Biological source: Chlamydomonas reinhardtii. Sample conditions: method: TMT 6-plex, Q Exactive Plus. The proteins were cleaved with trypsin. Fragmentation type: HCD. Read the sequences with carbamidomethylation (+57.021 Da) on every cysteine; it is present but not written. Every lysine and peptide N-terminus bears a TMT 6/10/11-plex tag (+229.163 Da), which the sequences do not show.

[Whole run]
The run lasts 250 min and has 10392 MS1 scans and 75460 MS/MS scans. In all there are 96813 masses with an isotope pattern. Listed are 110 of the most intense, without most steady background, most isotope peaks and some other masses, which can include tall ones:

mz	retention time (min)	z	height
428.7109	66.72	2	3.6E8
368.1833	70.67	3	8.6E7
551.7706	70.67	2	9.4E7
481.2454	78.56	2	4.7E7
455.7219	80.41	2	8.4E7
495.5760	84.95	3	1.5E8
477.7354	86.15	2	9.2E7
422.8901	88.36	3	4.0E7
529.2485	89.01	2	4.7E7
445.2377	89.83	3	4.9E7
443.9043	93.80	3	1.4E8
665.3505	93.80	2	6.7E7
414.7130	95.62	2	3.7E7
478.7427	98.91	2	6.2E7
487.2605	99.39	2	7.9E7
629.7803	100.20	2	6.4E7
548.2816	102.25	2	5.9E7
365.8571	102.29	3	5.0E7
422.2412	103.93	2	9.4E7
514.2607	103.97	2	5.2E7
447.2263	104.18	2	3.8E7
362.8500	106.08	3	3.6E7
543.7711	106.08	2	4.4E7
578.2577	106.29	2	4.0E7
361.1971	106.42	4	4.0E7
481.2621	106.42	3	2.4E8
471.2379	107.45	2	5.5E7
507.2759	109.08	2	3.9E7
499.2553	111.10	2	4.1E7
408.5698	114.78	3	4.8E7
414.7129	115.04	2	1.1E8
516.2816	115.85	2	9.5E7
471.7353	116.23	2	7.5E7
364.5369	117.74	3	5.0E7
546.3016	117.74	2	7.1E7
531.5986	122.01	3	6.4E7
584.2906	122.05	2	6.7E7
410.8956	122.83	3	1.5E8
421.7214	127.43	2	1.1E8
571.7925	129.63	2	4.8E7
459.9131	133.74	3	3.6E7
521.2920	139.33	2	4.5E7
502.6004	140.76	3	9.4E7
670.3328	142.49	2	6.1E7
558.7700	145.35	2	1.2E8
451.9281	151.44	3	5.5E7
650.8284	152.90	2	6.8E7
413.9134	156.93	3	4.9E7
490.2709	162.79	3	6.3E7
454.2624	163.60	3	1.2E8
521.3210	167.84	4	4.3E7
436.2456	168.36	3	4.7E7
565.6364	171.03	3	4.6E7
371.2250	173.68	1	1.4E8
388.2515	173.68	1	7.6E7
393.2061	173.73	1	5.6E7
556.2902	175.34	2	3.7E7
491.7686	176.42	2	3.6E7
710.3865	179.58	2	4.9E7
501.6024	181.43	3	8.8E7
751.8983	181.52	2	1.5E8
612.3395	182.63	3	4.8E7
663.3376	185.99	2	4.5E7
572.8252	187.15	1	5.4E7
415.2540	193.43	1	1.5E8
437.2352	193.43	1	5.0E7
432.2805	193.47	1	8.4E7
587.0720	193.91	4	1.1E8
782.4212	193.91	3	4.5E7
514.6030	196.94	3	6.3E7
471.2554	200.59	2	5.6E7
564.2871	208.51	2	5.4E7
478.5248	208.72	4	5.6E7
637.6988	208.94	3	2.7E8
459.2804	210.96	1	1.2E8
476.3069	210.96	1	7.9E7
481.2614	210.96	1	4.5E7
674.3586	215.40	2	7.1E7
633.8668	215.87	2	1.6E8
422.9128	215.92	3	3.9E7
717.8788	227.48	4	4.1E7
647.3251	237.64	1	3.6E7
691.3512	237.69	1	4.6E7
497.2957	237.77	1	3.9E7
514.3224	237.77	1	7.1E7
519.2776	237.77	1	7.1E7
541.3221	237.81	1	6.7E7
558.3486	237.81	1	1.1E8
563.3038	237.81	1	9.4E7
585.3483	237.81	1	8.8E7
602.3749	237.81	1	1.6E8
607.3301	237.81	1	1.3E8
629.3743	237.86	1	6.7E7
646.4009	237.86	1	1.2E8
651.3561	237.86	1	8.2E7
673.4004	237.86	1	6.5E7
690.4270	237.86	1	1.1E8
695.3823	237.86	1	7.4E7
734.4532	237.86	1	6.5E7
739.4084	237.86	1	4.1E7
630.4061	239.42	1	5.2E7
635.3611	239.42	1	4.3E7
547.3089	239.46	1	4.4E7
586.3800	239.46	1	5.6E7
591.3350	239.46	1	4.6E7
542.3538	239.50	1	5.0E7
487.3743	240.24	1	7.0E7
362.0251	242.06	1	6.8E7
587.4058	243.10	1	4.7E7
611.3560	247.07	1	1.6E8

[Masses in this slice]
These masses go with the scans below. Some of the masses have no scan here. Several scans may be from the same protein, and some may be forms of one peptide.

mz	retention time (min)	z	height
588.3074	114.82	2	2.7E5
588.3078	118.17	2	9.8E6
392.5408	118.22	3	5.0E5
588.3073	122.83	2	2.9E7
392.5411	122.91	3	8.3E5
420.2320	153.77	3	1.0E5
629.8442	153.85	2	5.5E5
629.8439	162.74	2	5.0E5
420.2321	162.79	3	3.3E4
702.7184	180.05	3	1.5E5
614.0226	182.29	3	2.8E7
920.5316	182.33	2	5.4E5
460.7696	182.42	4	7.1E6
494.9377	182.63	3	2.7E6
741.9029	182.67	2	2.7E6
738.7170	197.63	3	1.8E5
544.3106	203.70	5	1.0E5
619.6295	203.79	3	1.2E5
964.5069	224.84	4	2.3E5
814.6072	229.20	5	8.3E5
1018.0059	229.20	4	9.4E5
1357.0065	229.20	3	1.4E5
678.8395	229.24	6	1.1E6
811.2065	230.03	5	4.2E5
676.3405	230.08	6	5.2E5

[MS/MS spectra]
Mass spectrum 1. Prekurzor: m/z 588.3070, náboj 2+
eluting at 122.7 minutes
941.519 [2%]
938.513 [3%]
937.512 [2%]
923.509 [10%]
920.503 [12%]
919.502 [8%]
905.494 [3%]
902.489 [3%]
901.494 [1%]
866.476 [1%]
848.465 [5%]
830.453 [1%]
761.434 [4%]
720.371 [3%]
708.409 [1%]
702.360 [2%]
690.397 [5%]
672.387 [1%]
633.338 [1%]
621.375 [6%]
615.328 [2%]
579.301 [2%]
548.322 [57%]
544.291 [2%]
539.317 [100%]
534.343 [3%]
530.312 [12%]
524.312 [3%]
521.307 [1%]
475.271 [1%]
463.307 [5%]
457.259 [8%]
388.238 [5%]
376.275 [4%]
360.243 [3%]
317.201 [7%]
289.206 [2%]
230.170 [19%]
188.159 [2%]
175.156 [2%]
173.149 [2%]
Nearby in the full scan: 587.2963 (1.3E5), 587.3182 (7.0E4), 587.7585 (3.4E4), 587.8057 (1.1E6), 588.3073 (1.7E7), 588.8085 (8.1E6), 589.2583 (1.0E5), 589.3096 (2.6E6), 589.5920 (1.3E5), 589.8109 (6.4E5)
Peaks accounted for: p-H3PO4++ 539.317, intact tag 230.170, b3-H3PO4 457.259, b1 317.201, y4 621.375, y2 463.307, b2 388.238, y5-H3PO4 690.397, y1 376.275, y6-H3PO4 761.434, a2 360.243, y3 534.343, a1 289.206, b5-H3PO4 615.328, b4-H3PO4 544.291, b6-H3PO4 702.360, p-H2O++ 579.301
Best match: SAS[Phospho]SASK (0.80) or SASS[Phospho]ASK (0.20)
Localization is not certain.

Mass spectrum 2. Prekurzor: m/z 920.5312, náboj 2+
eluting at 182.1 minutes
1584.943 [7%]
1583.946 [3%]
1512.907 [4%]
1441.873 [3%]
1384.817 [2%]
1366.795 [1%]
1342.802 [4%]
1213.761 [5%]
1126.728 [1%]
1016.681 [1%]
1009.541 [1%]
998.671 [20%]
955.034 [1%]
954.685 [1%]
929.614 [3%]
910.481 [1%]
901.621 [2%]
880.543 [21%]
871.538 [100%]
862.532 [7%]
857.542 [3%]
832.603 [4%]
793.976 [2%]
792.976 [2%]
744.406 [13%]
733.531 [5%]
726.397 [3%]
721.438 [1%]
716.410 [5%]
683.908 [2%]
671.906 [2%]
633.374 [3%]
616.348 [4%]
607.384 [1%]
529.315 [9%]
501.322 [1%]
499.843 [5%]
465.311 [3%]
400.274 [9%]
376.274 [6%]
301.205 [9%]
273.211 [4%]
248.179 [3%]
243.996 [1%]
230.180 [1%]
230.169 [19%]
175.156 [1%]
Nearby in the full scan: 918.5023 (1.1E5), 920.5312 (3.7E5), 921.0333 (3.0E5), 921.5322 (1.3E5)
Peaks accounted for: p-H3PO4++ 871.538, y5-H3PO4 998.671, intact tag 230.169, b5 744.406, b3 529.315, b1 301.205, b2 400.274, y1 376.274, a5 716.410, y5-H3PO4++ 499.843, y7-H3PO4 1213.761, y2 733.531, b4 616.348, y8-H3PO4 1342.802, y3 832.603, a1 273.211, b5-H2O 726.397, y9-H3PO4 1441.873, b9-H3PO4++ 683.908, y4-H3PO4 901.621, y8-H3PO4++ 671.906, b7-H3PO4 910.481, b9-H3PO4 1366.795, y6-H3PO4 1126.728, y7-H3PO4++ 607.384, a3 501.322, y9-H3PO4++ 721.438, b8-H3PO4 1009.541
Best match: AVESQPS[Phospho]VKK (0.99)

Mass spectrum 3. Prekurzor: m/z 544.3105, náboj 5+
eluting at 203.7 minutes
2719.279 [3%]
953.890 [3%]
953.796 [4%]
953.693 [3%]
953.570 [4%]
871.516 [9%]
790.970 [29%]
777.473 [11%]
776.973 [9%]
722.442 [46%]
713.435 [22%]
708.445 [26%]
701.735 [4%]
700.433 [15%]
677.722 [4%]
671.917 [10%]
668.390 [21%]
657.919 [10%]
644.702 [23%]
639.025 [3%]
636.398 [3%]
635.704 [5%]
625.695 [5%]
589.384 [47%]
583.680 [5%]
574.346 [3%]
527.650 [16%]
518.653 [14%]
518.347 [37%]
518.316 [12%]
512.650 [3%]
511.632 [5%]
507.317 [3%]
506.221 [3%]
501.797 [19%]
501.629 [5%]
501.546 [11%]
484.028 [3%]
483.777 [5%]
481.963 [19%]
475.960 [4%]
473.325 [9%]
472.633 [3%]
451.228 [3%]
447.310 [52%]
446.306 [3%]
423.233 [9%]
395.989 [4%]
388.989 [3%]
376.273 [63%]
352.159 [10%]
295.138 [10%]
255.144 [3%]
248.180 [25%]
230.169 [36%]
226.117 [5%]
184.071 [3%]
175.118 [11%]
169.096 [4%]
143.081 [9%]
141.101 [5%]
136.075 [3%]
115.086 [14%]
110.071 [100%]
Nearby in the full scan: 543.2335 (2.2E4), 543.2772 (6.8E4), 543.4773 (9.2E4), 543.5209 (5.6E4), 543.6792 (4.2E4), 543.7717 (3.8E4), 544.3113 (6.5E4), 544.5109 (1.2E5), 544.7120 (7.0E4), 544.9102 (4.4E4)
Peaks accounted for: immonium H 110.071, y1 376.273, y2 447.310, y4 589.384, b10++ 722.442, y3 518.347, intact tag 230.169, b11++ 790.970, b10-H2O++ 713.435, b10+++ 481.963, b11+++ 527.650, internal-AA-CO 115.086, b9++ 671.917, internal-AA 143.081, y8-H3PO4 871.516, internal-PA-CO 141.101, b13+++ 583.680, internal-PAG 226.117, internal-PA 169.096, b8++ 636.398
Best match: KFRPIGGGATHPAGS[Phospho]GVAAAK (0.90)

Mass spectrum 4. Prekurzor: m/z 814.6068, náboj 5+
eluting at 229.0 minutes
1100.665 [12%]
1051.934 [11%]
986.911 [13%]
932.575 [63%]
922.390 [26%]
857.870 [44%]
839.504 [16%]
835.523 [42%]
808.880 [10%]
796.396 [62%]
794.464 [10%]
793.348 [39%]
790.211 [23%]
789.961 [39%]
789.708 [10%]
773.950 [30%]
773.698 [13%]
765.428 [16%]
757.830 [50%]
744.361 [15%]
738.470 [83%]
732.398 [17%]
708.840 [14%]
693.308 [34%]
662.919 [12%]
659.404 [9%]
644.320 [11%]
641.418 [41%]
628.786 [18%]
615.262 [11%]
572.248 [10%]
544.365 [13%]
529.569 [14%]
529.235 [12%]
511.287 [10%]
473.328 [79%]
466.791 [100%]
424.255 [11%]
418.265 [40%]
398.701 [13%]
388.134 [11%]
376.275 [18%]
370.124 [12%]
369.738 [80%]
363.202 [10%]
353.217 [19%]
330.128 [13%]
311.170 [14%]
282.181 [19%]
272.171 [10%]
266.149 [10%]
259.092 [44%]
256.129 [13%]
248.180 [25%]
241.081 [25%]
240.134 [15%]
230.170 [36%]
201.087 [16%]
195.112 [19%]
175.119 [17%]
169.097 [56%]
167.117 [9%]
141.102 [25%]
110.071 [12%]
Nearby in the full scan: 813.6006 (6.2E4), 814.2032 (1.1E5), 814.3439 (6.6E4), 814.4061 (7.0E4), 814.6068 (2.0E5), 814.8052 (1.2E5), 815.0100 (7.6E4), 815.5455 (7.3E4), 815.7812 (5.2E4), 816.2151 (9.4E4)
Peaks accounted for: y7++ 466.791, y5 738.470, y5++ 369.738, y2 473.328, y7 932.575, b6-H3PO4 796.396, internal-PA 169.097, b12++ 757.830, b14++ 857.870, internal-EE 259.092, y6 835.523, y4 641.418, y6++ 418.265, b13++ 793.348, intact tag 230.170, b11++ 693.308, b15++ 922.390, internal-PA-CO 141.102, internal-EE-H2O 241.081, internal-PAIA 353.217, internal-PAI 282.181, internal-PP 195.112, y1 376.275, b10++ 628.786, internal-AE 201.087, b13-H3PO4++ 744.361, internal-AAP 240.134, internal-AAPA 311.170, b12-H3PO4++ 708.840, internal-AEE 330.128, b6-H3PO4++ 398.701, internal-ASP 256.129, b16++ 986.911, y3 544.365, y9 1100.665, immonium H 110.071, internal-EEE-H2O 370.124, internal-PAIAA 424.255, b11-H3PO4++ 644.320, internal-EEE 388.134, internal-PPA 266.149, internal-PPPA 363.202, b14-H3PO4++ 808.880, internal-PP-CO 167.117
Best match: AM[Oxidation]HAAS[Phospho]PPPAEEAEEEEAAAAASPAIAAPAPPPPAPK as its M+2 isotope (0.90)

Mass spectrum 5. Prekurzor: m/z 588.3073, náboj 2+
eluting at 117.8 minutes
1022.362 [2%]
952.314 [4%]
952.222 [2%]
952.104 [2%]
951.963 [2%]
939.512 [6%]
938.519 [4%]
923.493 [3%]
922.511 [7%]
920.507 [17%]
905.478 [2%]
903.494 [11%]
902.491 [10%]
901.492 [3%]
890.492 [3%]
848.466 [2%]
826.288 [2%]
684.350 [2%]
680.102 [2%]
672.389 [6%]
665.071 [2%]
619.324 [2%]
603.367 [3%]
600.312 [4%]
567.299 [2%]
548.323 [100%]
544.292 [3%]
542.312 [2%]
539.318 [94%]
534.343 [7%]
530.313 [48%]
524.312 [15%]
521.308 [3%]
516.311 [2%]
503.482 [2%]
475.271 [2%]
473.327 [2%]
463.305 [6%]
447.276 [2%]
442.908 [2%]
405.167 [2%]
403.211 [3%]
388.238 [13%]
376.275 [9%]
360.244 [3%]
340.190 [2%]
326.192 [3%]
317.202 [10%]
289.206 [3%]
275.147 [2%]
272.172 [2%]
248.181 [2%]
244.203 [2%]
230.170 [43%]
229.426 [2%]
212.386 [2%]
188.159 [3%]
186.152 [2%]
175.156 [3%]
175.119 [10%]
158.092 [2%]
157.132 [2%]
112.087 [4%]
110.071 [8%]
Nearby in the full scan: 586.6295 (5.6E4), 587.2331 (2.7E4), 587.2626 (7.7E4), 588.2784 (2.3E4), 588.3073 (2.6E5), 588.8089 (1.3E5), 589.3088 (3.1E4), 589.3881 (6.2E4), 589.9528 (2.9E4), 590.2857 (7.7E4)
Peaks accounted for: p-H3PO4++ 539.318, intact tag 230.170, b2 388.238, b1 317.202, y1 376.275, y3 534.343, y2 463.305, y4-H3PO4 603.367, b4-H3PO4 544.292, a2 360.244, a1 289.206, a3 447.276, b3 475.271
Best match: SASS[Phospho]ASK (0.98)

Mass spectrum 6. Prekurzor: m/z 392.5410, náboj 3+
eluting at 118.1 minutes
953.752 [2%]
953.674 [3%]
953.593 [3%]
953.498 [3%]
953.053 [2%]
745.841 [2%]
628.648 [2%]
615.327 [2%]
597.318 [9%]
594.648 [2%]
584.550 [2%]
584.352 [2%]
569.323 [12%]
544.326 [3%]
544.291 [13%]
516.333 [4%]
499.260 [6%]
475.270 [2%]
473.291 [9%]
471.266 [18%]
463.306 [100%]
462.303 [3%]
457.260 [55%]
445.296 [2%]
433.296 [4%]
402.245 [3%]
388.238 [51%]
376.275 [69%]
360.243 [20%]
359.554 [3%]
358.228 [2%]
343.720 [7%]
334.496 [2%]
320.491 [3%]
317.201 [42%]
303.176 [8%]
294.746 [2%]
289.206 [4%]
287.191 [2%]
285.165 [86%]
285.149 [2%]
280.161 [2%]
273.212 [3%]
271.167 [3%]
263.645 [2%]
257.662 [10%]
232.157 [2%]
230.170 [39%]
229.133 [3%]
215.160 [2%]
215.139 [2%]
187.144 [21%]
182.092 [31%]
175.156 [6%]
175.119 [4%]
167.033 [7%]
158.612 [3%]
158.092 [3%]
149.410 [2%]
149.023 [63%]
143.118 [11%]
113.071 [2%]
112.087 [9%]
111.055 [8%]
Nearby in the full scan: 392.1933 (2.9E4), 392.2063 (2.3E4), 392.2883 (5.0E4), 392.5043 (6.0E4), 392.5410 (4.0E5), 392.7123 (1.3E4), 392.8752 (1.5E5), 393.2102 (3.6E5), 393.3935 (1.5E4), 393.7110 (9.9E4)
Same neutral mass as scan 5, in a different charge state and at about the same time. The peaks in common include that scan's b1, b2, b3, y1 and y2.
Peaks accounted for: y2 463.306, y1 376.275, b3-H2O 457.260, b2 388.238, b1 317.201, intact tag 230.170, a2 360.243, b4-H3PO4 544.291, a1 289.206, y3-H2O 516.333, y2-H2O 445.296, b5-H3PO4 615.327, b3 475.270, y2++ 232.157
Best match: SASS[Phospho]ASK (0.60) or SAS[Phospho]SASK (0.35)
Localization is not certain.

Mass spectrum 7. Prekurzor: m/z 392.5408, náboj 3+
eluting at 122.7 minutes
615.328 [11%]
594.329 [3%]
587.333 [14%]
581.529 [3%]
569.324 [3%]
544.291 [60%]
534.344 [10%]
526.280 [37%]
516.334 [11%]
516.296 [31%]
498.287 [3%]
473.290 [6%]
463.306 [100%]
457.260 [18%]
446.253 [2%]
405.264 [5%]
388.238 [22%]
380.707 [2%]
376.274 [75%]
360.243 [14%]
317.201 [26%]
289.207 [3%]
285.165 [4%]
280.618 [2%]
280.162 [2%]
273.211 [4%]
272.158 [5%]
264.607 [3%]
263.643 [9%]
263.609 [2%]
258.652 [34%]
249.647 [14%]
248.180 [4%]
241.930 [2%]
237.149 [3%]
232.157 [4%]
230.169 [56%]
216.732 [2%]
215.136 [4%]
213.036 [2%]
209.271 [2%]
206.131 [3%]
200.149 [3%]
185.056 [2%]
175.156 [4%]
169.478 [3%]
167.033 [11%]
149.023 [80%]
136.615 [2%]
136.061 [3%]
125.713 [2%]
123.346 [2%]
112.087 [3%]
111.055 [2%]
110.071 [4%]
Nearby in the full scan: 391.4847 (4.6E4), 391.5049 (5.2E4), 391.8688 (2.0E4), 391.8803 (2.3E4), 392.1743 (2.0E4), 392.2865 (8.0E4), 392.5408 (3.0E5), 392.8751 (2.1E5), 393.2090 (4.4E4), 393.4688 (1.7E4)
Same neutral mass as scan 5, at another charge, but 5 min later. A modification may sit on another residue here, which would move the fragments between the two sites. Shared peaks include that scan's b1, b2, y1, y2 and y3.
Peaks accounted for: y2 463.306, y1 376.274, b4-H3PO4 544.291, intact tag 230.169, b1 317.201, b2 388.238, b3-H3PO4 457.260, a2 360.243, b5-H3PO4 615.328, y3-H2O 516.334, y3 534.344, y2++ 232.157, a1 289.207
Best match: SAS[Phospho]SASK (0.75) or SASS[Phospho]ASK (0.20)
Localization is not certain.

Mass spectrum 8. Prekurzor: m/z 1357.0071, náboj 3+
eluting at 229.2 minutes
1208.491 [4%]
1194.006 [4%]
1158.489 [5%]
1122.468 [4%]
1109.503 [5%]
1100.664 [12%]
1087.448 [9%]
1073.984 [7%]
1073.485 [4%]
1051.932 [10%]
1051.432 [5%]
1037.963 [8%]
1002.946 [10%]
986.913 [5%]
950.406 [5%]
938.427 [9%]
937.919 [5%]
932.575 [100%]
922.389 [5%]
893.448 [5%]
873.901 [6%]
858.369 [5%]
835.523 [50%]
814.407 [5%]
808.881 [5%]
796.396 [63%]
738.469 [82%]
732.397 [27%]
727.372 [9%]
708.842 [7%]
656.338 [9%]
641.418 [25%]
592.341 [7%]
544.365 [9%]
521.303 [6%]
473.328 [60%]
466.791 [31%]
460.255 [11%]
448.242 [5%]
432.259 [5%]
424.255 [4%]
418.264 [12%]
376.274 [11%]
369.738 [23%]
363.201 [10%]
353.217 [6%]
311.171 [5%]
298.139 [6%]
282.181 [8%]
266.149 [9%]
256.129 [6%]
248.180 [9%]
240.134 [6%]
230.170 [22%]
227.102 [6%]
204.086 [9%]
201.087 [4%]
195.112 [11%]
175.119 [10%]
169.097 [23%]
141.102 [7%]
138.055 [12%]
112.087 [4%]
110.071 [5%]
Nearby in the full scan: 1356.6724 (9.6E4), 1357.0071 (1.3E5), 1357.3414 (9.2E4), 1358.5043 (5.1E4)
Peaks accounted for: y7 932.575, y5 738.469, b6-H3PO4 796.396, y2 473.328, y6 835.523, y7++ 466.791, y4 641.418, y5++ 369.738, internal-PA 169.097, intact tag 230.170, y9 1100.664, y6++ 418.264, y1 376.274, internal-PAPPP 460.255, internal-PP 195.112, internal-PPPA 363.201, b17++ iso1 1051.932, internal-PPA 266.149, b16-H3PO4++ iso1 938.427, b5 727.372, b4 656.338, y3 544.365, b18-H3PO4++ 1037.963, internal-PAI 282.181, b12-H3PO4++ 708.842, b4-CH4SO 592.341, internal-PA-CO 141.102, b19-H3PO4++ iso1 1073.984, internal-PAE 298.139, internal-ASP 256.129, internal-PAIA 353.217, internal-AAP 240.134, b3-CH4SO 521.303, b14-H3PO4++ 808.881, b15++ 922.389, b17++ 1051.432, internal-AAPA 311.171, b16++ 986.913, immonium H 110.071, b2 448.242, b16-H3PO4++ 937.919, b7-H3PO4 893.448, internal-AE 201.087, b19++ 1122.468, internal-PAIAA 424.255, b19-H3PO4++ 1073.485
Best match: AM[Oxidation]HAAS[Phospho]PPPAEEAEEEEAAAAASPAIAAPAPPPPAPK as its M+2 isotope (0.99)

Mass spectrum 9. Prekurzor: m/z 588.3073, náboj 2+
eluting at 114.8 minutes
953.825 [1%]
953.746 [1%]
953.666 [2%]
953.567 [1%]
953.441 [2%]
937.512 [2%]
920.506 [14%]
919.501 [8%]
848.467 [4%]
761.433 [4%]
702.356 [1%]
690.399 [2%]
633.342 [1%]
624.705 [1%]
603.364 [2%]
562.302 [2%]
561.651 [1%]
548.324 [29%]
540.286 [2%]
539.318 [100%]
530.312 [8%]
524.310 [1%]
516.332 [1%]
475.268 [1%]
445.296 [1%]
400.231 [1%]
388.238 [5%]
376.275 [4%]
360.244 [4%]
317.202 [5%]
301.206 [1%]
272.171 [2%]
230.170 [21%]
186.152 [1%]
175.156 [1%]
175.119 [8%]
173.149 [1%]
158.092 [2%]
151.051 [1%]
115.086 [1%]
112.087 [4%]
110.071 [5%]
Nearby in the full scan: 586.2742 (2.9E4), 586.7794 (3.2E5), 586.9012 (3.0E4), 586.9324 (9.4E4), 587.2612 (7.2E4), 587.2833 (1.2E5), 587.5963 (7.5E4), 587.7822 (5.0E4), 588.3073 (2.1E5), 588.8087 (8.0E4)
The same precursor as scan 5, but 3 min earlier. A modification may sit on another residue here, which would move the fragments between the two sites. Recurring here: scan 5's b1, b2, b3 and y1.
Peaks accounted for: p-H3PO4++ 539.318, intact tag 230.170, b2 388.238, b1 317.202, a2 360.244, y6-H3PO4 761.433, y1 376.275, b4 562.302, y5-H3PO4 690.399, y4-H3PO4 603.364, b5 633.342, y2-H3PO4 445.296, b6-H3PO4 702.356, b3 475.268, y3-H3PO4 516.332
Best match: SASSAS[Phospho]K (0.99)

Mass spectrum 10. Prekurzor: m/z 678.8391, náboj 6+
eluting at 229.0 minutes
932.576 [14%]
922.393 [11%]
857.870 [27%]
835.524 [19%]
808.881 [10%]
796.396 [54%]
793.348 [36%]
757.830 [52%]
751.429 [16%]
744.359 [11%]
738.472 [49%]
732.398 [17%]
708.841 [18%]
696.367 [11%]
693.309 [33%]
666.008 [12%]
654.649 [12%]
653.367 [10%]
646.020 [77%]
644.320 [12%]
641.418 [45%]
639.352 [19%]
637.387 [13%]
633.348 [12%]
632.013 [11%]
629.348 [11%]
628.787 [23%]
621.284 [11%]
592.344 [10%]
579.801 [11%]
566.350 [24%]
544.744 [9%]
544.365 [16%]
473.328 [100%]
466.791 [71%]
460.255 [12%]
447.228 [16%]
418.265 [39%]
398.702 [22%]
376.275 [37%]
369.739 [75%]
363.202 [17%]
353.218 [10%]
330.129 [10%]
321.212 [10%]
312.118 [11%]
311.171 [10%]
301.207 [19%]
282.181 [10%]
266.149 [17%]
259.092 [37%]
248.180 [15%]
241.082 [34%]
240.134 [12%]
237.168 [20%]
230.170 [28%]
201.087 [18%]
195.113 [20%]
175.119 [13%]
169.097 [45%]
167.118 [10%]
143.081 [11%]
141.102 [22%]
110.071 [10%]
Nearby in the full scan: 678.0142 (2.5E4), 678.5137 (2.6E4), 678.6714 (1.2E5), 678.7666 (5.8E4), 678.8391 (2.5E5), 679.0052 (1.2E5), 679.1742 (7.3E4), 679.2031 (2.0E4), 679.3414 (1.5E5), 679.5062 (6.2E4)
Peaks accounted for: y2 473.328, y5++ 369.739, y7++ 466.791, b6-H3PO4 796.396, b12++ 757.830, y5 738.472, internal-PA 169.097, y4 641.418, y6++ 418.265, internal-EE 259.092, y1 376.275, b13++ 793.348, internal-EE-H2O 241.082, b11++ 693.309, intact tag 230.170, b14++ 857.870, b10++ 628.787, b6-H3PO4++ 398.702, internal-PA-CO 141.102, internal-PP 195.113, y2++ 237.168, y6 835.524, b1 301.207, internal-AE 201.087, b12-H3PO4++ 708.841, internal-PPA 266.149, internal-PPPA 363.202, b7-H3PO4++ 447.228, y3 544.365, y7 932.576, internal-AAP 240.134, internal-PAPPP 460.255, b11-H3PO4++ 644.320, internal-AA 143.081, internal-AEE-H2O 312.118, b13-H3PO4++ 744.359, internal-PPPAEE 621.284, b15++ 922.393, b10-H3PO4++ 579.801, internal-AAPA 311.171, internal-PAIA 353.218, immonium H 110.071, internal-PP-CO 167.118, b4-CH4SO 592.344, b14-H3PO4++ 808.881, internal-AEE 330.129, y4++ 321.212, internal-PAI 282.181, b8++ 544.744
Best match: AM[Oxidation]HAAS[Phospho]PPPAEEAEEEEAAAAASPAIAAPAPPPPAPK as its M+1 isotope (0.90)

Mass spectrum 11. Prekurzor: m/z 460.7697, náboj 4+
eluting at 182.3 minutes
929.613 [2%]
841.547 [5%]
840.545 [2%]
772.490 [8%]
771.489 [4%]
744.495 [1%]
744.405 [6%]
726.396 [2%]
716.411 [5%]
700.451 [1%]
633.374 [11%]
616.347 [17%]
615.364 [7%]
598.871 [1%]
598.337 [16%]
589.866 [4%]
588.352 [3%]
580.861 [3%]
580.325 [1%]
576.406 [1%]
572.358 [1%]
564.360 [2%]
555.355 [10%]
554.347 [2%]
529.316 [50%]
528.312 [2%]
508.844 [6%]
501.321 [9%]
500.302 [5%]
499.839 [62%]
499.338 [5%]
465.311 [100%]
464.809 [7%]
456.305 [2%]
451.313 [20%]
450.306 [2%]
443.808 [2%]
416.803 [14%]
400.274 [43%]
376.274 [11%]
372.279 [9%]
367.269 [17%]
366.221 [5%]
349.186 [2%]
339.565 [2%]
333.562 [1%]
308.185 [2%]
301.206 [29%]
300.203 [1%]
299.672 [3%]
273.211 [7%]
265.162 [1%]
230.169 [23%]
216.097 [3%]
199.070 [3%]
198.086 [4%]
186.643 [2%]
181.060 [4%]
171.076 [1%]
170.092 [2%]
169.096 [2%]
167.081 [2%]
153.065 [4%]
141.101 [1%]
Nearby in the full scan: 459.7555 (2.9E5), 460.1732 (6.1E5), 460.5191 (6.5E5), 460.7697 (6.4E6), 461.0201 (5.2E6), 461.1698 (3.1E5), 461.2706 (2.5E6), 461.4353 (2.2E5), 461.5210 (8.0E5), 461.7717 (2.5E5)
The same neutral mass as scan 2, in a different charge state and at about the same time. Shared peaks include scan 2's b1, b2, b3, b4, b5 and y1.
Peaks accounted for: y5-H3PO4++ 499.839, b3 529.316, b2 400.274, b1 301.206, intact tag 230.169, y4-H3PO4++ 451.313, y2++ 367.269, b4 616.347, b4-H2O 598.337, y3++ 416.803, y1 376.274, a2 372.279, a3 501.321, a1 273.211, b5 744.405, a5 716.411, y5+++ 366.221, y4++ 500.302, internal-SQ-H2O 198.086, a4 588.352, internal-SQ 216.097, b5-H2O 726.396
Best match: AVESQPS[Phospho]VKK (0.99)

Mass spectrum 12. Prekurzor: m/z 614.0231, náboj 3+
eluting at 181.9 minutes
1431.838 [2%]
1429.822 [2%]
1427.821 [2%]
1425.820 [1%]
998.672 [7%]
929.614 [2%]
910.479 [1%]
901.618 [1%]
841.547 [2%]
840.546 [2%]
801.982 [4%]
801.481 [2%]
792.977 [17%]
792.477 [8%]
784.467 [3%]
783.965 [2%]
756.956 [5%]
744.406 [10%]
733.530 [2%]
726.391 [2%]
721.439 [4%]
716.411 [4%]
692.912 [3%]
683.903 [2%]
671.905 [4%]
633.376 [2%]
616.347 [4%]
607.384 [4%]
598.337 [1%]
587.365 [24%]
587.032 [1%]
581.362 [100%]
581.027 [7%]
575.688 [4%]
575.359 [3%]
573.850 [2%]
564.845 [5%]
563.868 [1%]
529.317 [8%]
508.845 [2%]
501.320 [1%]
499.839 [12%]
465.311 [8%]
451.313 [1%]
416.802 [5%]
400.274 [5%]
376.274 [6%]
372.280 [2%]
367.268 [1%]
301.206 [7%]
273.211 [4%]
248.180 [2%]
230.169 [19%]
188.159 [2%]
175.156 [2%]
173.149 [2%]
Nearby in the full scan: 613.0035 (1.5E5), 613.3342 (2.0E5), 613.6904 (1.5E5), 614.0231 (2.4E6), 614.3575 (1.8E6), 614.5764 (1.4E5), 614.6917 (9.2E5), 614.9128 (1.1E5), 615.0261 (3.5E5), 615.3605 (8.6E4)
The same neutral mass as scan 2, at another charge and at about the same time. The peaks in common include scan 2's b1, b2, b3, b4, b5, y1 and y2.
Peaks accounted for: p-H3PO4+++ 581.362, intact tag 230.169, y5-H3PO4++ 499.839, b5 744.406, b3 529.317, y5-H3PO4 998.672, b1 301.206, y1 376.274, b2 400.274, y3++ 416.802, y9-H3PO4++ 721.439, y7-H3PO4++ 607.384, b4 616.347, a5 716.411, a1 273.211, y8-H3PO4++ 671.905, b5-H2O 726.391, a2 372.280, b9-H3PO4++ 683.903, y2 733.530, y2++ 367.268, b7-H3PO4 910.479, b4-H2O 598.337, y6-H3PO4++ 563.868, y4-H3PO4 901.618, y4-H3PO4++ 451.313, a3 501.320
Best match: AVESQPS[Phospho]VKK (0.99)

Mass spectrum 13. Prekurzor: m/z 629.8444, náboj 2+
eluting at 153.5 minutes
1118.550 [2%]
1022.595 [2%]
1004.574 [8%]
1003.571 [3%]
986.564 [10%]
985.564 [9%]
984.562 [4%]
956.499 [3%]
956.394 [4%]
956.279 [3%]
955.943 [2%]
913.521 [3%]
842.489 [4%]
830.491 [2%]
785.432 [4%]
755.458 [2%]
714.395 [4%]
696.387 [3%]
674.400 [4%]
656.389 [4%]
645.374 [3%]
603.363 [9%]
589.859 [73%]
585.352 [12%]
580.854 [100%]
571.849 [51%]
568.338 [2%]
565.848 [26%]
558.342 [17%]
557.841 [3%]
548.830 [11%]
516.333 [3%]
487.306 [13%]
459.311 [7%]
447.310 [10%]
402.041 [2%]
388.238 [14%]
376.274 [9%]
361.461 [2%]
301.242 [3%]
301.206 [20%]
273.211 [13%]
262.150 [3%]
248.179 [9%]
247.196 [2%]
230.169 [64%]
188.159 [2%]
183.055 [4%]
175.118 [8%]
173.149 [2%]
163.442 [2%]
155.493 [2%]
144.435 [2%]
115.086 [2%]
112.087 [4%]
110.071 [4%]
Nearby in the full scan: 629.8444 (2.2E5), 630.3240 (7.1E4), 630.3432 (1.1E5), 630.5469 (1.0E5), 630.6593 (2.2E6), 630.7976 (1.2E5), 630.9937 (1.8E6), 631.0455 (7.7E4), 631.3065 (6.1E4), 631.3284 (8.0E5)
Peaks accounted for: p-H3PO4++ 580.854, intact tag 230.169, b1 301.206, b4 558.342, b2 388.238, a1 273.211, b3 487.306, y2 447.310, y1 376.274, y4-H3PO4 603.363, a3 459.311, b6-H3PO4 714.395, y5-H3PO4 674.400, b7-H3PO4 785.432, y3-H3PO4 516.333, b5 645.374
Best match: ASVASS[Phospho]AK (0.98)

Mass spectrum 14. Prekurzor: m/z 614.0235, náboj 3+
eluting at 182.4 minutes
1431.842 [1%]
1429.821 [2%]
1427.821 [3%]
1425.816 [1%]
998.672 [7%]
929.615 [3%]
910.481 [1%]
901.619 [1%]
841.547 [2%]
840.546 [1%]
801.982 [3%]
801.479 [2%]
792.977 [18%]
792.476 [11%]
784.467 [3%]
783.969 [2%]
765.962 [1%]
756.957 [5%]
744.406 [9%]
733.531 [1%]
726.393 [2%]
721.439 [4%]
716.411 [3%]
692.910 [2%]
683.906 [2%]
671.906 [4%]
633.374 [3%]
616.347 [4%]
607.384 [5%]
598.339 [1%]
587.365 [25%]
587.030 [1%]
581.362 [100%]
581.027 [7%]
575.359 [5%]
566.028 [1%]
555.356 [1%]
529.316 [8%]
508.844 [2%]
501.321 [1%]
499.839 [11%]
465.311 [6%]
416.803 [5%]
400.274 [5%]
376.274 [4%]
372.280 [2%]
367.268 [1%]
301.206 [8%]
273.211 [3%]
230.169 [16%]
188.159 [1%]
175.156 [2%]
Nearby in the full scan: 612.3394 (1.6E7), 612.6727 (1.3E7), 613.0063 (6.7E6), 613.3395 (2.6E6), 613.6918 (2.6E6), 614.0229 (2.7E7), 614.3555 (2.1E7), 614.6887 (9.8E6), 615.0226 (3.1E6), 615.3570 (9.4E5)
Same neutral mass as scan 2, at another charge and at about the same time. Shared peaks include scan 2's b1, b2, b3, b4, b5, y1 and y2.
Peaks accounted for: p-H3PO4+++ 581.362, intact tag 230.169, y5-H3PO4++ 499.839, b5 744.406, b1 301.206, b3 529.316, y5-H3PO4 998.672, b2 400.274, y3++ 416.803, y7-H3PO4++ 607.384, b4 616.347, y1 376.274, y9-H3PO4++ 721.439, y8-H3PO4++ 671.906, a5 716.411, a1 273.211, b5-H2O 726.393, b9-H3PO4++ 683.906, a2 372.280, y2 733.531, b4-H2O 598.339, y2++ 367.268, b7-H3PO4 910.481, y4-H3PO4 901.619, a3 501.321
Best match: AVESQPS[Phospho]VKK (0.99)

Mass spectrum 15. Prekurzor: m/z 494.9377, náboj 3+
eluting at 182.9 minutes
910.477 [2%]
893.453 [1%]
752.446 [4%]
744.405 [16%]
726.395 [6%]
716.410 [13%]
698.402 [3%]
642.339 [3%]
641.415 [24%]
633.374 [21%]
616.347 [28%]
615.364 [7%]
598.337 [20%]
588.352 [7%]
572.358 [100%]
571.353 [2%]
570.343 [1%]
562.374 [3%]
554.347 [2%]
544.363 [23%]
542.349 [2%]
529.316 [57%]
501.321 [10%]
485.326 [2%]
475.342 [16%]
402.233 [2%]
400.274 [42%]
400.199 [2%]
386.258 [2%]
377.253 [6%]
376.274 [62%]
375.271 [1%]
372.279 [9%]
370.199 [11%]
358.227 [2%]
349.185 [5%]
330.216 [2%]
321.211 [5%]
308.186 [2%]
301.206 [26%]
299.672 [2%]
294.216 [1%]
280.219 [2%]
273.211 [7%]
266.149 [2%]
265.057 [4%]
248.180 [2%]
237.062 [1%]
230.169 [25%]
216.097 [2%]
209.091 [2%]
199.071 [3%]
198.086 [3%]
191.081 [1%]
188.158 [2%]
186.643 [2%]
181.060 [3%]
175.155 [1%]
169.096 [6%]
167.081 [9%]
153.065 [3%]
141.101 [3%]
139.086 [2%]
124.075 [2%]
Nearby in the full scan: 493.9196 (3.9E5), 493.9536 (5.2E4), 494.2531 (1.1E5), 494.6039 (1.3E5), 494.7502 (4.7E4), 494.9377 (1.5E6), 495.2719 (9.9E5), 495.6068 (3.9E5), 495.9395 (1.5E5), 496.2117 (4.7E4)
Relative to scan 12, this peptide measures about 357.26 Da lighter. The peaks in common include that scan's b1, b2, b3, b4, b5 and y1.
Peaks accounted for: y1 376.274, b3 529.316, b2 400.274, b4 616.347, b1 301.206, intact tag 230.169, y4-H3PO4 641.415, y3-H3PO4 544.363, b4-H2O 598.337, y2 475.342, b5 744.405, a5 716.410, y4++ 370.199, a3 501.321, a2 372.279, a1 273.211, a4 588.352, b5-H2O 726.395, y4-H3PO4++ 321.211, internal-PS[Phospho] 265.057, y3 642.339, internal-SQ-H2O 198.086, internal-SQ 216.097, b7-H3PO4 910.477, internal-PS[Phospho]-CO 237.062
Best match: AVESQPS[Phospho]VK (0.99)

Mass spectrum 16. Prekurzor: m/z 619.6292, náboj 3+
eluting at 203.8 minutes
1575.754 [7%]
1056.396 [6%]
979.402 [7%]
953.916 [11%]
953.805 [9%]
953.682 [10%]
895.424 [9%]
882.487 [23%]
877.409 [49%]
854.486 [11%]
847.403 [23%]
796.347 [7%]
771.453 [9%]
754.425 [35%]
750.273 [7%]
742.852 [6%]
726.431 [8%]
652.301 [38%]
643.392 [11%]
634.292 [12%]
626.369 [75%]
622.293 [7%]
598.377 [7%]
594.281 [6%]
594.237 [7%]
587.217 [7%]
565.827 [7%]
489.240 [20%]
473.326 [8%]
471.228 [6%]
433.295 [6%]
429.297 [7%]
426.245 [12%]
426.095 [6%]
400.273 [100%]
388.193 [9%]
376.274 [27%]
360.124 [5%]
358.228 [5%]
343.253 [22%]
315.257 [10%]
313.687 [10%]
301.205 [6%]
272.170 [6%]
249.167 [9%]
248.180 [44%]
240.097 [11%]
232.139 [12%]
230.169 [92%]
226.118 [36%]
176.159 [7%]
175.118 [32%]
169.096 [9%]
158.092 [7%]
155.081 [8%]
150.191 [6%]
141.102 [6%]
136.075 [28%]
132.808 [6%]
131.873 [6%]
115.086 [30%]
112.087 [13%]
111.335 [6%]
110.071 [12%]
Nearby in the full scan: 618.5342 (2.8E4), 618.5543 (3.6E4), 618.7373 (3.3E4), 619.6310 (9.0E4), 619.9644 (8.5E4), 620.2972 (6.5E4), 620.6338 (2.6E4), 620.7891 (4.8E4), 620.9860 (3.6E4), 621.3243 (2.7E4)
Peaks accounted for: b2 400.273, intact tag 230.169, b4 626.369, y8-H3PO4 877.409, y6-H3PO4 652.301, internal-QP 226.118, b5 754.425, y1 175.118, immonium Y 136.075, b6 882.487, b1 343.253, y5-H3PO4 489.240, immonium R-NH3 112.087, y2 232.139, a6 854.486, a1 315.257, y4-H3PO4 388.193, a5 726.431, internal-GP 155.081, a4 598.377, y6 750.273, y5 587.217, y1-NH3 158.092
Best match: LGPEQQPQYTSS[Phospho]GR (0.60) or LGPEQQPQYTS[Phospho]SGR (0.35)
Localization is not certain.

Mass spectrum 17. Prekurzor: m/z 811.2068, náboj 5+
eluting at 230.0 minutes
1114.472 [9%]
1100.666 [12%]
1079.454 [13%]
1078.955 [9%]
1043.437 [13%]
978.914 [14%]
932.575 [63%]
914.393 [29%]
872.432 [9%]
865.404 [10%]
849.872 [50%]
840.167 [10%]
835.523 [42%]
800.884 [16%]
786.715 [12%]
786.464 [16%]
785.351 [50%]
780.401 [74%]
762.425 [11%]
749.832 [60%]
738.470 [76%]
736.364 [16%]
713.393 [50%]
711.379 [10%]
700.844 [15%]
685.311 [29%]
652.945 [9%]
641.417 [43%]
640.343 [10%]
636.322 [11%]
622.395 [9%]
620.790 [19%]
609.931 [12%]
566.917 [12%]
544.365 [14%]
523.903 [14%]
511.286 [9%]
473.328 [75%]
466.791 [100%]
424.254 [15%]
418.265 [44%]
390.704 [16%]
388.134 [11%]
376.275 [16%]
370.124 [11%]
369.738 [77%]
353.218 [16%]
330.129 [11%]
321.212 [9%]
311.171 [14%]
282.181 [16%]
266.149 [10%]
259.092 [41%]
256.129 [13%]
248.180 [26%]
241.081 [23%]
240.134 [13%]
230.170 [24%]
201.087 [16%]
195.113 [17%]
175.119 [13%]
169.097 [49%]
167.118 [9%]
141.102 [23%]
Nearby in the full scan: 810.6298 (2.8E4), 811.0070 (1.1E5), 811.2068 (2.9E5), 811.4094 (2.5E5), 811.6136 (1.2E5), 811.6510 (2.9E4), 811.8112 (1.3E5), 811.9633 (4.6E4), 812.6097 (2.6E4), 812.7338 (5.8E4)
Peaks accounted for: y7++ 466.791, y5++ 369.738, y5 738.470, y2 473.328, b6-H3PO4 780.401, y7 932.575, b12++ 749.832, b13++ 785.351, b14++ 849.872, internal-PA 169.097, y6++ 418.265, y4 641.417, y6 835.523, internal-EE 259.092, b15++ 914.393, b11++ 685.311, intact tag 230.170, internal-EE-H2O 241.081, internal-PA-CO 141.102, b10++ 620.790, internal-PP 195.113, b14-H3PO4++ 800.884, internal-PAIA 353.218, internal-PAI 282.181, internal-AE 201.087, y1 376.275, b13-H3PO4++ 736.364, b6-H3PO4++ 390.704, b12-H3PO4++ 700.844, internal-PAIAA 424.254, y3 544.365, internal-AAPA 311.171, b16++ 978.914, b17++ 1043.437, internal-ASP 256.129, b18++ iso1 1079.454, internal-AAP 240.134, y9 1100.666, b11-H3PO4++ 636.322, internal-EEE-H2O 370.124, internal-AEE 330.129, internal-EEE 388.134, internal-PPA 266.149, b15-H3PO4++ 865.404, b5 711.379, b4 640.343, y4++ 321.212, internal-PP-CO 167.118, b18++ 1078.955, b19++ 1114.472
Best match: AMHAAS[Phospho]PPPAEEAEEEEAAAAASPAIAAPAPPPPAPK as its M+1 isotope (0.99)

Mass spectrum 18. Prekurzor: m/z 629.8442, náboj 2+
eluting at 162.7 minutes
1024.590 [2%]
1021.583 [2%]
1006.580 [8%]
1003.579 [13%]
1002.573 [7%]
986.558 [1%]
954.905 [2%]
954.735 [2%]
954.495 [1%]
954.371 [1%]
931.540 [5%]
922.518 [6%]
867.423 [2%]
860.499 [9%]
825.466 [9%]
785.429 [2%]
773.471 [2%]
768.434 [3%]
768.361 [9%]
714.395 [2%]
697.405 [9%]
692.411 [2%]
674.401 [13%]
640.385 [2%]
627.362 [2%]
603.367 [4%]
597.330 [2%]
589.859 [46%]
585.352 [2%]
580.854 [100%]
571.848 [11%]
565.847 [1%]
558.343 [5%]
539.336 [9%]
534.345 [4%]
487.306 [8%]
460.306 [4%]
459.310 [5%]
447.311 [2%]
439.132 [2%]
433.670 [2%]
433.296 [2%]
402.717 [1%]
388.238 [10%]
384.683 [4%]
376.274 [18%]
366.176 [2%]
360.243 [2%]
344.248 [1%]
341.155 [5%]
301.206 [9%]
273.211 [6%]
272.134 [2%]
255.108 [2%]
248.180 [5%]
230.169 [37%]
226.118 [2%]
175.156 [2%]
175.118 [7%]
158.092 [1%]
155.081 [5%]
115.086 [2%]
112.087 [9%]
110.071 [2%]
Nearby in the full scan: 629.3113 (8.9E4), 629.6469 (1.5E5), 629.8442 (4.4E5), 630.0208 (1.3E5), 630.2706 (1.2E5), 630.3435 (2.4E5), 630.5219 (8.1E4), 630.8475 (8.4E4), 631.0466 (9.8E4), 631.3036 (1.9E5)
Same precursor as scan 13, but 9 min later. A modification may sit on another residue here, which would move the fragments between the two sites. Recurring here: scan 13's b1, b2, b3, b4, y1 and y2.
Peaks accounted for: p-H3PO4++ 580.854, intact tag 230.169, y1 376.274, y5-H3PO4 674.401, b2 388.238, b1 301.206, y7-H3PO4 860.499, b3 487.306, a1 273.211, a3 459.310, b4 558.343, y4-H3PO4 603.367, y3 534.345, b5-H3PO4 627.362, b6-H3PO4 714.395, y2 447.311, a2 360.243, b7-H3PO4 785.429, y6-H3PO4 773.471
Best match: ASVAS[Phospho]SAK (0.95)

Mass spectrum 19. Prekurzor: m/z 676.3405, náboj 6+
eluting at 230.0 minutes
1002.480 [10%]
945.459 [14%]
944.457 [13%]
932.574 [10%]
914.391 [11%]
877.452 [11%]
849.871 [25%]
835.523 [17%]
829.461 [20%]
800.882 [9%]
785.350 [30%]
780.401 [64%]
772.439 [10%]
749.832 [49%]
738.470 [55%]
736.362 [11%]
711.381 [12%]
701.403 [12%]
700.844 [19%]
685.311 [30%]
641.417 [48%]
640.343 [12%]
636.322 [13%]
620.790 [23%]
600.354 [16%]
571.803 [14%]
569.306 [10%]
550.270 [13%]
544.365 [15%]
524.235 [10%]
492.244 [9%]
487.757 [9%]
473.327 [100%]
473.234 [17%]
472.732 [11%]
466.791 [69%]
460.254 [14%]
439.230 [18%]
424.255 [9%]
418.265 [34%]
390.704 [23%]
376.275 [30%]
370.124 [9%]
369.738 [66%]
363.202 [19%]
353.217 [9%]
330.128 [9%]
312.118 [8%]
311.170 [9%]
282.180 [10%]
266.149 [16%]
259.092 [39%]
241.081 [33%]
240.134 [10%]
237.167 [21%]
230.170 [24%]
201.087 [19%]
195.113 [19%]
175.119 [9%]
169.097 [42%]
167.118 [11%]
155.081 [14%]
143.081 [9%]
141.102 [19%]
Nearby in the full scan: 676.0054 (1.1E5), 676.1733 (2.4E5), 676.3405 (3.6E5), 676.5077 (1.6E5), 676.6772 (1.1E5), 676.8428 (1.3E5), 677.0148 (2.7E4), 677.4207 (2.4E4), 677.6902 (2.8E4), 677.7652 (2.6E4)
Peaks accounted for: y2 473.327, y7++ 466.791, y5++ 369.738, b6-H3PO4 780.401, y5 738.470, b12++ 749.832, y4 641.417, internal-PA 169.097, internal-EE 259.092, y6++ 418.265, internal-EE-H2O 241.081, y1 376.275, b11++ 685.311, b13++ 785.350, b14++ 849.871, intact tag 230.170, b10++ 620.790, b6-H3PO4++ 390.704, y2++ 237.167, internal-PPPA 363.202, b12-H3PO4++ 700.844, internal-AE 201.087, internal-PA-CO 141.102, internal-PP 195.113, b7-H3PO4++ 439.230, y6 835.523, internal-PPA 266.149, y3 544.365, internal-PAPPP 460.254, b10-H3PO4++ 571.803, b11-H3PO4++ 636.322, b5 711.381, b4 640.343, b13-H3PO4++ 736.362, b15++ 914.391, b7-H3PO4 877.452, internal-PP-CO 167.118, b3 569.306, y7 932.574, internal-PAI 282.180, internal-PPAEE 524.235, internal-AAP 240.134, internal-AAPA 311.170, b14-H3PO4++ 800.882, internal-AA 143.081, internal-PAIA 353.217, internal-AEE 330.128, b8-H3PO4++ 487.757, internal-PAIAA 424.255, internal-PPPAE 492.244, internal-AEE-H2O 312.118
Best match: AMHAAS[Phospho]PPPAEEAEEEEAAAAASPAIAAPAPPPPAPK as its M+2 isotope (0.99)

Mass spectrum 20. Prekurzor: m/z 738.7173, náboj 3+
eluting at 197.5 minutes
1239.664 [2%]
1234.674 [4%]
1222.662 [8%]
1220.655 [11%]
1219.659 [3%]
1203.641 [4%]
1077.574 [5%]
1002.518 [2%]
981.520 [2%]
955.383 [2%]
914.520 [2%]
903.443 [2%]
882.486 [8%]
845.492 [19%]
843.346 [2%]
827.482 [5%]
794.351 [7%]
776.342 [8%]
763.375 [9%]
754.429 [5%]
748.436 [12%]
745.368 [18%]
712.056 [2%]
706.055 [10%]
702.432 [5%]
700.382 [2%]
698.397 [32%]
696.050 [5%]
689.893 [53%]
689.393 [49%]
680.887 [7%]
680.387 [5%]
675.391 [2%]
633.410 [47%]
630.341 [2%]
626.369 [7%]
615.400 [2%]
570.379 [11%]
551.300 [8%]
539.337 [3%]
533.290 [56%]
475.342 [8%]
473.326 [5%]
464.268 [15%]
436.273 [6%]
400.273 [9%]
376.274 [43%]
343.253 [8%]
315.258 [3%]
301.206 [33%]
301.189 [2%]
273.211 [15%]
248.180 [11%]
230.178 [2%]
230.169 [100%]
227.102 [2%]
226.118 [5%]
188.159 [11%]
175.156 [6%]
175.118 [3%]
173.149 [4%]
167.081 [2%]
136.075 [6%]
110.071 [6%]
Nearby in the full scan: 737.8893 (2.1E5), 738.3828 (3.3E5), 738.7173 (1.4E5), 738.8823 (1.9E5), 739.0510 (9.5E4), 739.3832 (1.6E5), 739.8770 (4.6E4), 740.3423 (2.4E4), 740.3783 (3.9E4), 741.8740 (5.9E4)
Peaks accounted for: intact tag 230.169, y1 376.274, p-H3PO4+++ 706.055, b2 400.273, b6 882.486, b1 343.253, b4 626.369, immonium Y 136.075, b5 754.429, y9-H3PO4 1234.674, a1 315.258
Best match: LGPEQQPQYTSS[Phospho]GRK (0.30) or LGPEQQPQYTS[Phospho]SGRK (0.30) or LGPEQQPQYT[Phospho]SSGRK (0.20)
Localization is not certain.

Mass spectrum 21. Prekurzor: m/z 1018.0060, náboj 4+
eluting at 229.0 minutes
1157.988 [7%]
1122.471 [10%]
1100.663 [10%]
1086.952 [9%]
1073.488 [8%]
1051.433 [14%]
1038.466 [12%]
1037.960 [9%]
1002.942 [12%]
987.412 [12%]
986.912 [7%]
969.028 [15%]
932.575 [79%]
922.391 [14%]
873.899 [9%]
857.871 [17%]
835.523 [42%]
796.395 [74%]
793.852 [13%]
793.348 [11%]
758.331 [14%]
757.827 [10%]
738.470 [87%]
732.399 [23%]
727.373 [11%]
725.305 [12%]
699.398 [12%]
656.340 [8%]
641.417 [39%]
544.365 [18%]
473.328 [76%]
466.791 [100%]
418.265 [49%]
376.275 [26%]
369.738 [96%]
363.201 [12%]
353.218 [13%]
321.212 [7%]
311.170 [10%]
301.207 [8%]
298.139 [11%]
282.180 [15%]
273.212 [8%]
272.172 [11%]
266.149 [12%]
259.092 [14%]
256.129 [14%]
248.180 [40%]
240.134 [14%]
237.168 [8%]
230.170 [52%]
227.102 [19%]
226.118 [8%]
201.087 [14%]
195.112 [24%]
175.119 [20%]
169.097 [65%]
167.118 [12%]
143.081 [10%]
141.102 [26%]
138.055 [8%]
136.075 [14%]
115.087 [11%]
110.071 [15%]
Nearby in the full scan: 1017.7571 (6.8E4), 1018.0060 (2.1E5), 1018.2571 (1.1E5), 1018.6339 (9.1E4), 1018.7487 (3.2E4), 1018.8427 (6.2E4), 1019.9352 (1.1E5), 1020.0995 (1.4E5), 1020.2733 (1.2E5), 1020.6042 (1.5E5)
Peaks accounted for: y7++ 466.791, y5++ 369.738, y5 738.470, y7 932.575, y2 473.328, b6-H3PO4 796.395, internal-PA 169.097, intact tag 230.170, y6++ 418.265, y6 835.523, y4 641.417, internal-PA-CO 141.102, y1 376.275, internal-PP 195.112, y3 544.365, b14++ 857.871, internal-PAI 282.180, immonium H 110.071, b12++ iso1 758.331, b15++ 922.391, internal-ASP 256.129, internal-AE 201.087, internal-EE 259.092, b17++ 1051.433, internal-AAP 240.134, internal-PAIA 353.218, b13++ iso1 793.852, internal-PP-CO 167.118, b18-H3PO4++ iso1 1038.466, b16++ iso1 987.412, internal-PPPA 363.201, internal-PPA 266.149, internal-PAE 298.139, internal-AA-CO 115.087, b13++ 793.348, b5 727.373, internal-AAPA 311.170, y9 1100.663, internal-AA 143.081, b19++ 1122.471, b12++ 757.827, b18++ 1086.952, b18-H3PO4++ 1037.960, b19-H3PO4++ 1073.488, y2++ 237.168, b4 656.340, a1 273.212, b1 301.207, b16++ 986.912, y4++ 321.212, b20++ 1157.988
Best match: AM[Oxidation]HAAS[Phospho]PPPAEEAEEEEAAAAASPAIAAPAPPPPAPK as its M+2 isotope (0.98)

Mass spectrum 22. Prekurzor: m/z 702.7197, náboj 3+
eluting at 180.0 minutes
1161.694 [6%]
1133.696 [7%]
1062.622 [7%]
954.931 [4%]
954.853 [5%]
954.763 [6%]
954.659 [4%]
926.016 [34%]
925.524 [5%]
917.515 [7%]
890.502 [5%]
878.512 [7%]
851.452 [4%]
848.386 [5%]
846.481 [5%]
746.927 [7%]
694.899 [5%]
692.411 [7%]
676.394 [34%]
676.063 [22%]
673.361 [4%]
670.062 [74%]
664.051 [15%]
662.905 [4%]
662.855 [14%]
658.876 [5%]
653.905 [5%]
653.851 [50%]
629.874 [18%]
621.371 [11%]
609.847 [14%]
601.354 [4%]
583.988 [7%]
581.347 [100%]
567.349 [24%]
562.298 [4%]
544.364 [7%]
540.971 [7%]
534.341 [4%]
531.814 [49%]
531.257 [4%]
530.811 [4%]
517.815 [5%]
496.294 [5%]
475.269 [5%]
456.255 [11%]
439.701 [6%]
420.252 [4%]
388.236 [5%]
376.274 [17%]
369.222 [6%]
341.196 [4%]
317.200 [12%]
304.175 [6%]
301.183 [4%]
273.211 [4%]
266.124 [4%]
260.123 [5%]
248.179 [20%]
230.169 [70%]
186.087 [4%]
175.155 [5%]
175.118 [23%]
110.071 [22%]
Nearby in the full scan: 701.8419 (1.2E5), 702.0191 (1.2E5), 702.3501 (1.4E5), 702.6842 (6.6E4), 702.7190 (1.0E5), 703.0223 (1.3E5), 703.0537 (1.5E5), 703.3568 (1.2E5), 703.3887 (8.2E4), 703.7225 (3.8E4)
Against scan 5, the neutral mass is about 930.54 Da heavier. Shared peaks include that scan's b1, b2, b3 and y1.
Peaks accounted for: p-H3PO4+++ 670.062, intact tag 230.169, y1 376.274, b1 317.200, y4 621.371, y5 692.411, y7 878.512, b3 475.269, y9++ 653.905, y14-H3PO4++ 846.481, b2 388.236, b10-H3PO4++ 658.876, y3 534.341, b4 562.298
Best match: SASSAS[Phospho]KASVASSAK (0.80) or SASS[Phospho]ASKASVASSAK (0.15)
Localization is not certain.

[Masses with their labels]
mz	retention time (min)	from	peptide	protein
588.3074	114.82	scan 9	SASSAS[Phospho]K	Uncharacterized protein (A0A2K3D8F0)
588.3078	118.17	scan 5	SASS[Phospho]ASK	Uncharacterized protein (A0A2K3D8F0)
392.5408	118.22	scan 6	SASS[Phospho]ASK (site uncertain)	Uncharacterized protein (A0A2K3D8F0)
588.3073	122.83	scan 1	SAS[Phospho]SASK (site uncertain)	Uncharacterized protein (A0A2K3D8F0)
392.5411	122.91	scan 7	SAS[Phospho]SASK (site uncertain)	Uncharacterized protein (A0A2K3D8F0)
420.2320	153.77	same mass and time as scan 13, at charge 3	ASVASS[Phospho]AK	Uncharacterized protein (A0A2K3D8F0)
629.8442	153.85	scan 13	ASVASS[Phospho]AK	Uncharacterized protein (A0A2K3D8F0)
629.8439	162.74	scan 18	ASVAS[Phospho]SAK	Uncharacterized protein (A0A2K3D8F0)
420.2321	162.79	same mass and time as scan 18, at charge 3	ASVAS[Phospho]SAK	Uncharacterized protein (A0A2K3D8F0)
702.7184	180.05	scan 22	SASSAS[Phospho]KASVASSAK (site uncertain)	Uncharacterized protein (A0A2K3D8F0)
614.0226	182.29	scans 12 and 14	AVESQPS[Phospho]VKK	Uncharacterized protein (A0A2K3D8F0)
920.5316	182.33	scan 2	AVESQPS[Phospho]VKK	Uncharacterized protein (A0A2K3D8F0)
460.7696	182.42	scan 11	AVESQPS[Phospho]VKK	Uncharacterized protein (A0A2K3D8F0)
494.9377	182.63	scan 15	AVESQPS[Phospho]VK	Uncharacterized protein (A0A2K3D8F0)
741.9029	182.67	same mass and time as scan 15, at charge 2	AVESQPS[Phospho]VK	Uncharacterized protein (A0A2K3D8F0)
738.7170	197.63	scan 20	LGPEQQPQYTSS[Phospho]GRK (site uncertain)	NACHT domain-containing protein (A0A2K3DVT0)
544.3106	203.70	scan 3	KFRPIGGGATHPAGS[Phospho]GVAAAK	Uncharacterized protein (A0A2K3D8F0)
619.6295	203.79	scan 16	LGPEQQPQYTSS[Phospho]GR (site uncertain)	NACHT domain-containing protein (A0A2K3DVT0)
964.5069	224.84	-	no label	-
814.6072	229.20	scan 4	AM[Oxidation]HAAS[Phospho]PPPAEEAEEEEAAAAASPAIAAPAPPPPAPK as its M+2 isotope	Uncharacterized protein (A0A2K3D8F0)
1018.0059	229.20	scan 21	AM[Oxidation]HAAS[Phospho]PPPAEEAEEEEAAAAASPAIAAPAPPPPAPK as its M+2 isotope	Uncharacterized protein (A0A2K3D8F0)
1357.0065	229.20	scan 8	AM[Oxidation]HAAS[Phospho]PPPAEEAEEEEAAAAASPAIAAPAPPPPAPK as its M+2 isotope	Uncharacterized protein (A0A2K3D8F0)
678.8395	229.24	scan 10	AM[Oxidation]HAAS[Phospho]PPPAEEAEEEEAAAAASPAIAAPAPPPPAPK as its M+1 isotope	Uncharacterized protein (A0A2K3D8F0)
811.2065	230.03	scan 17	AMHAAS[Phospho]PPPAEEAEEEEAAAAASPAIAAPAPPPPAPK as its M+1 isotope	Uncharacterized protein (A0A2K3D8F0)
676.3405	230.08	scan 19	AMHAAS[Phospho]PPPAEEAEEEEAAAAASPAIAAPAPPPPAPK as its M+2 isotope	Uncharacterized protein (A0A2K3D8F0)

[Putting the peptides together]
- Scans 1, 2, 3, 4, 5, 6, 7, 8, 9, 10, 11, 12, 13, 14, 15, 17, 18, 19, 21 and 22: 7 peptides of Uncharacterized protein (CHLRE_11g477100v5, A0A2K3D8F0). These scans cover residues 216-230 and 478-545 of its 574 residues.
- Scans 16 and 20: 2 peptides of NACHT domain-containing protein (CHLRE_03g152550v5, A0A2K3DVT0). These scans cover residues 380-394 of its 2162 residues.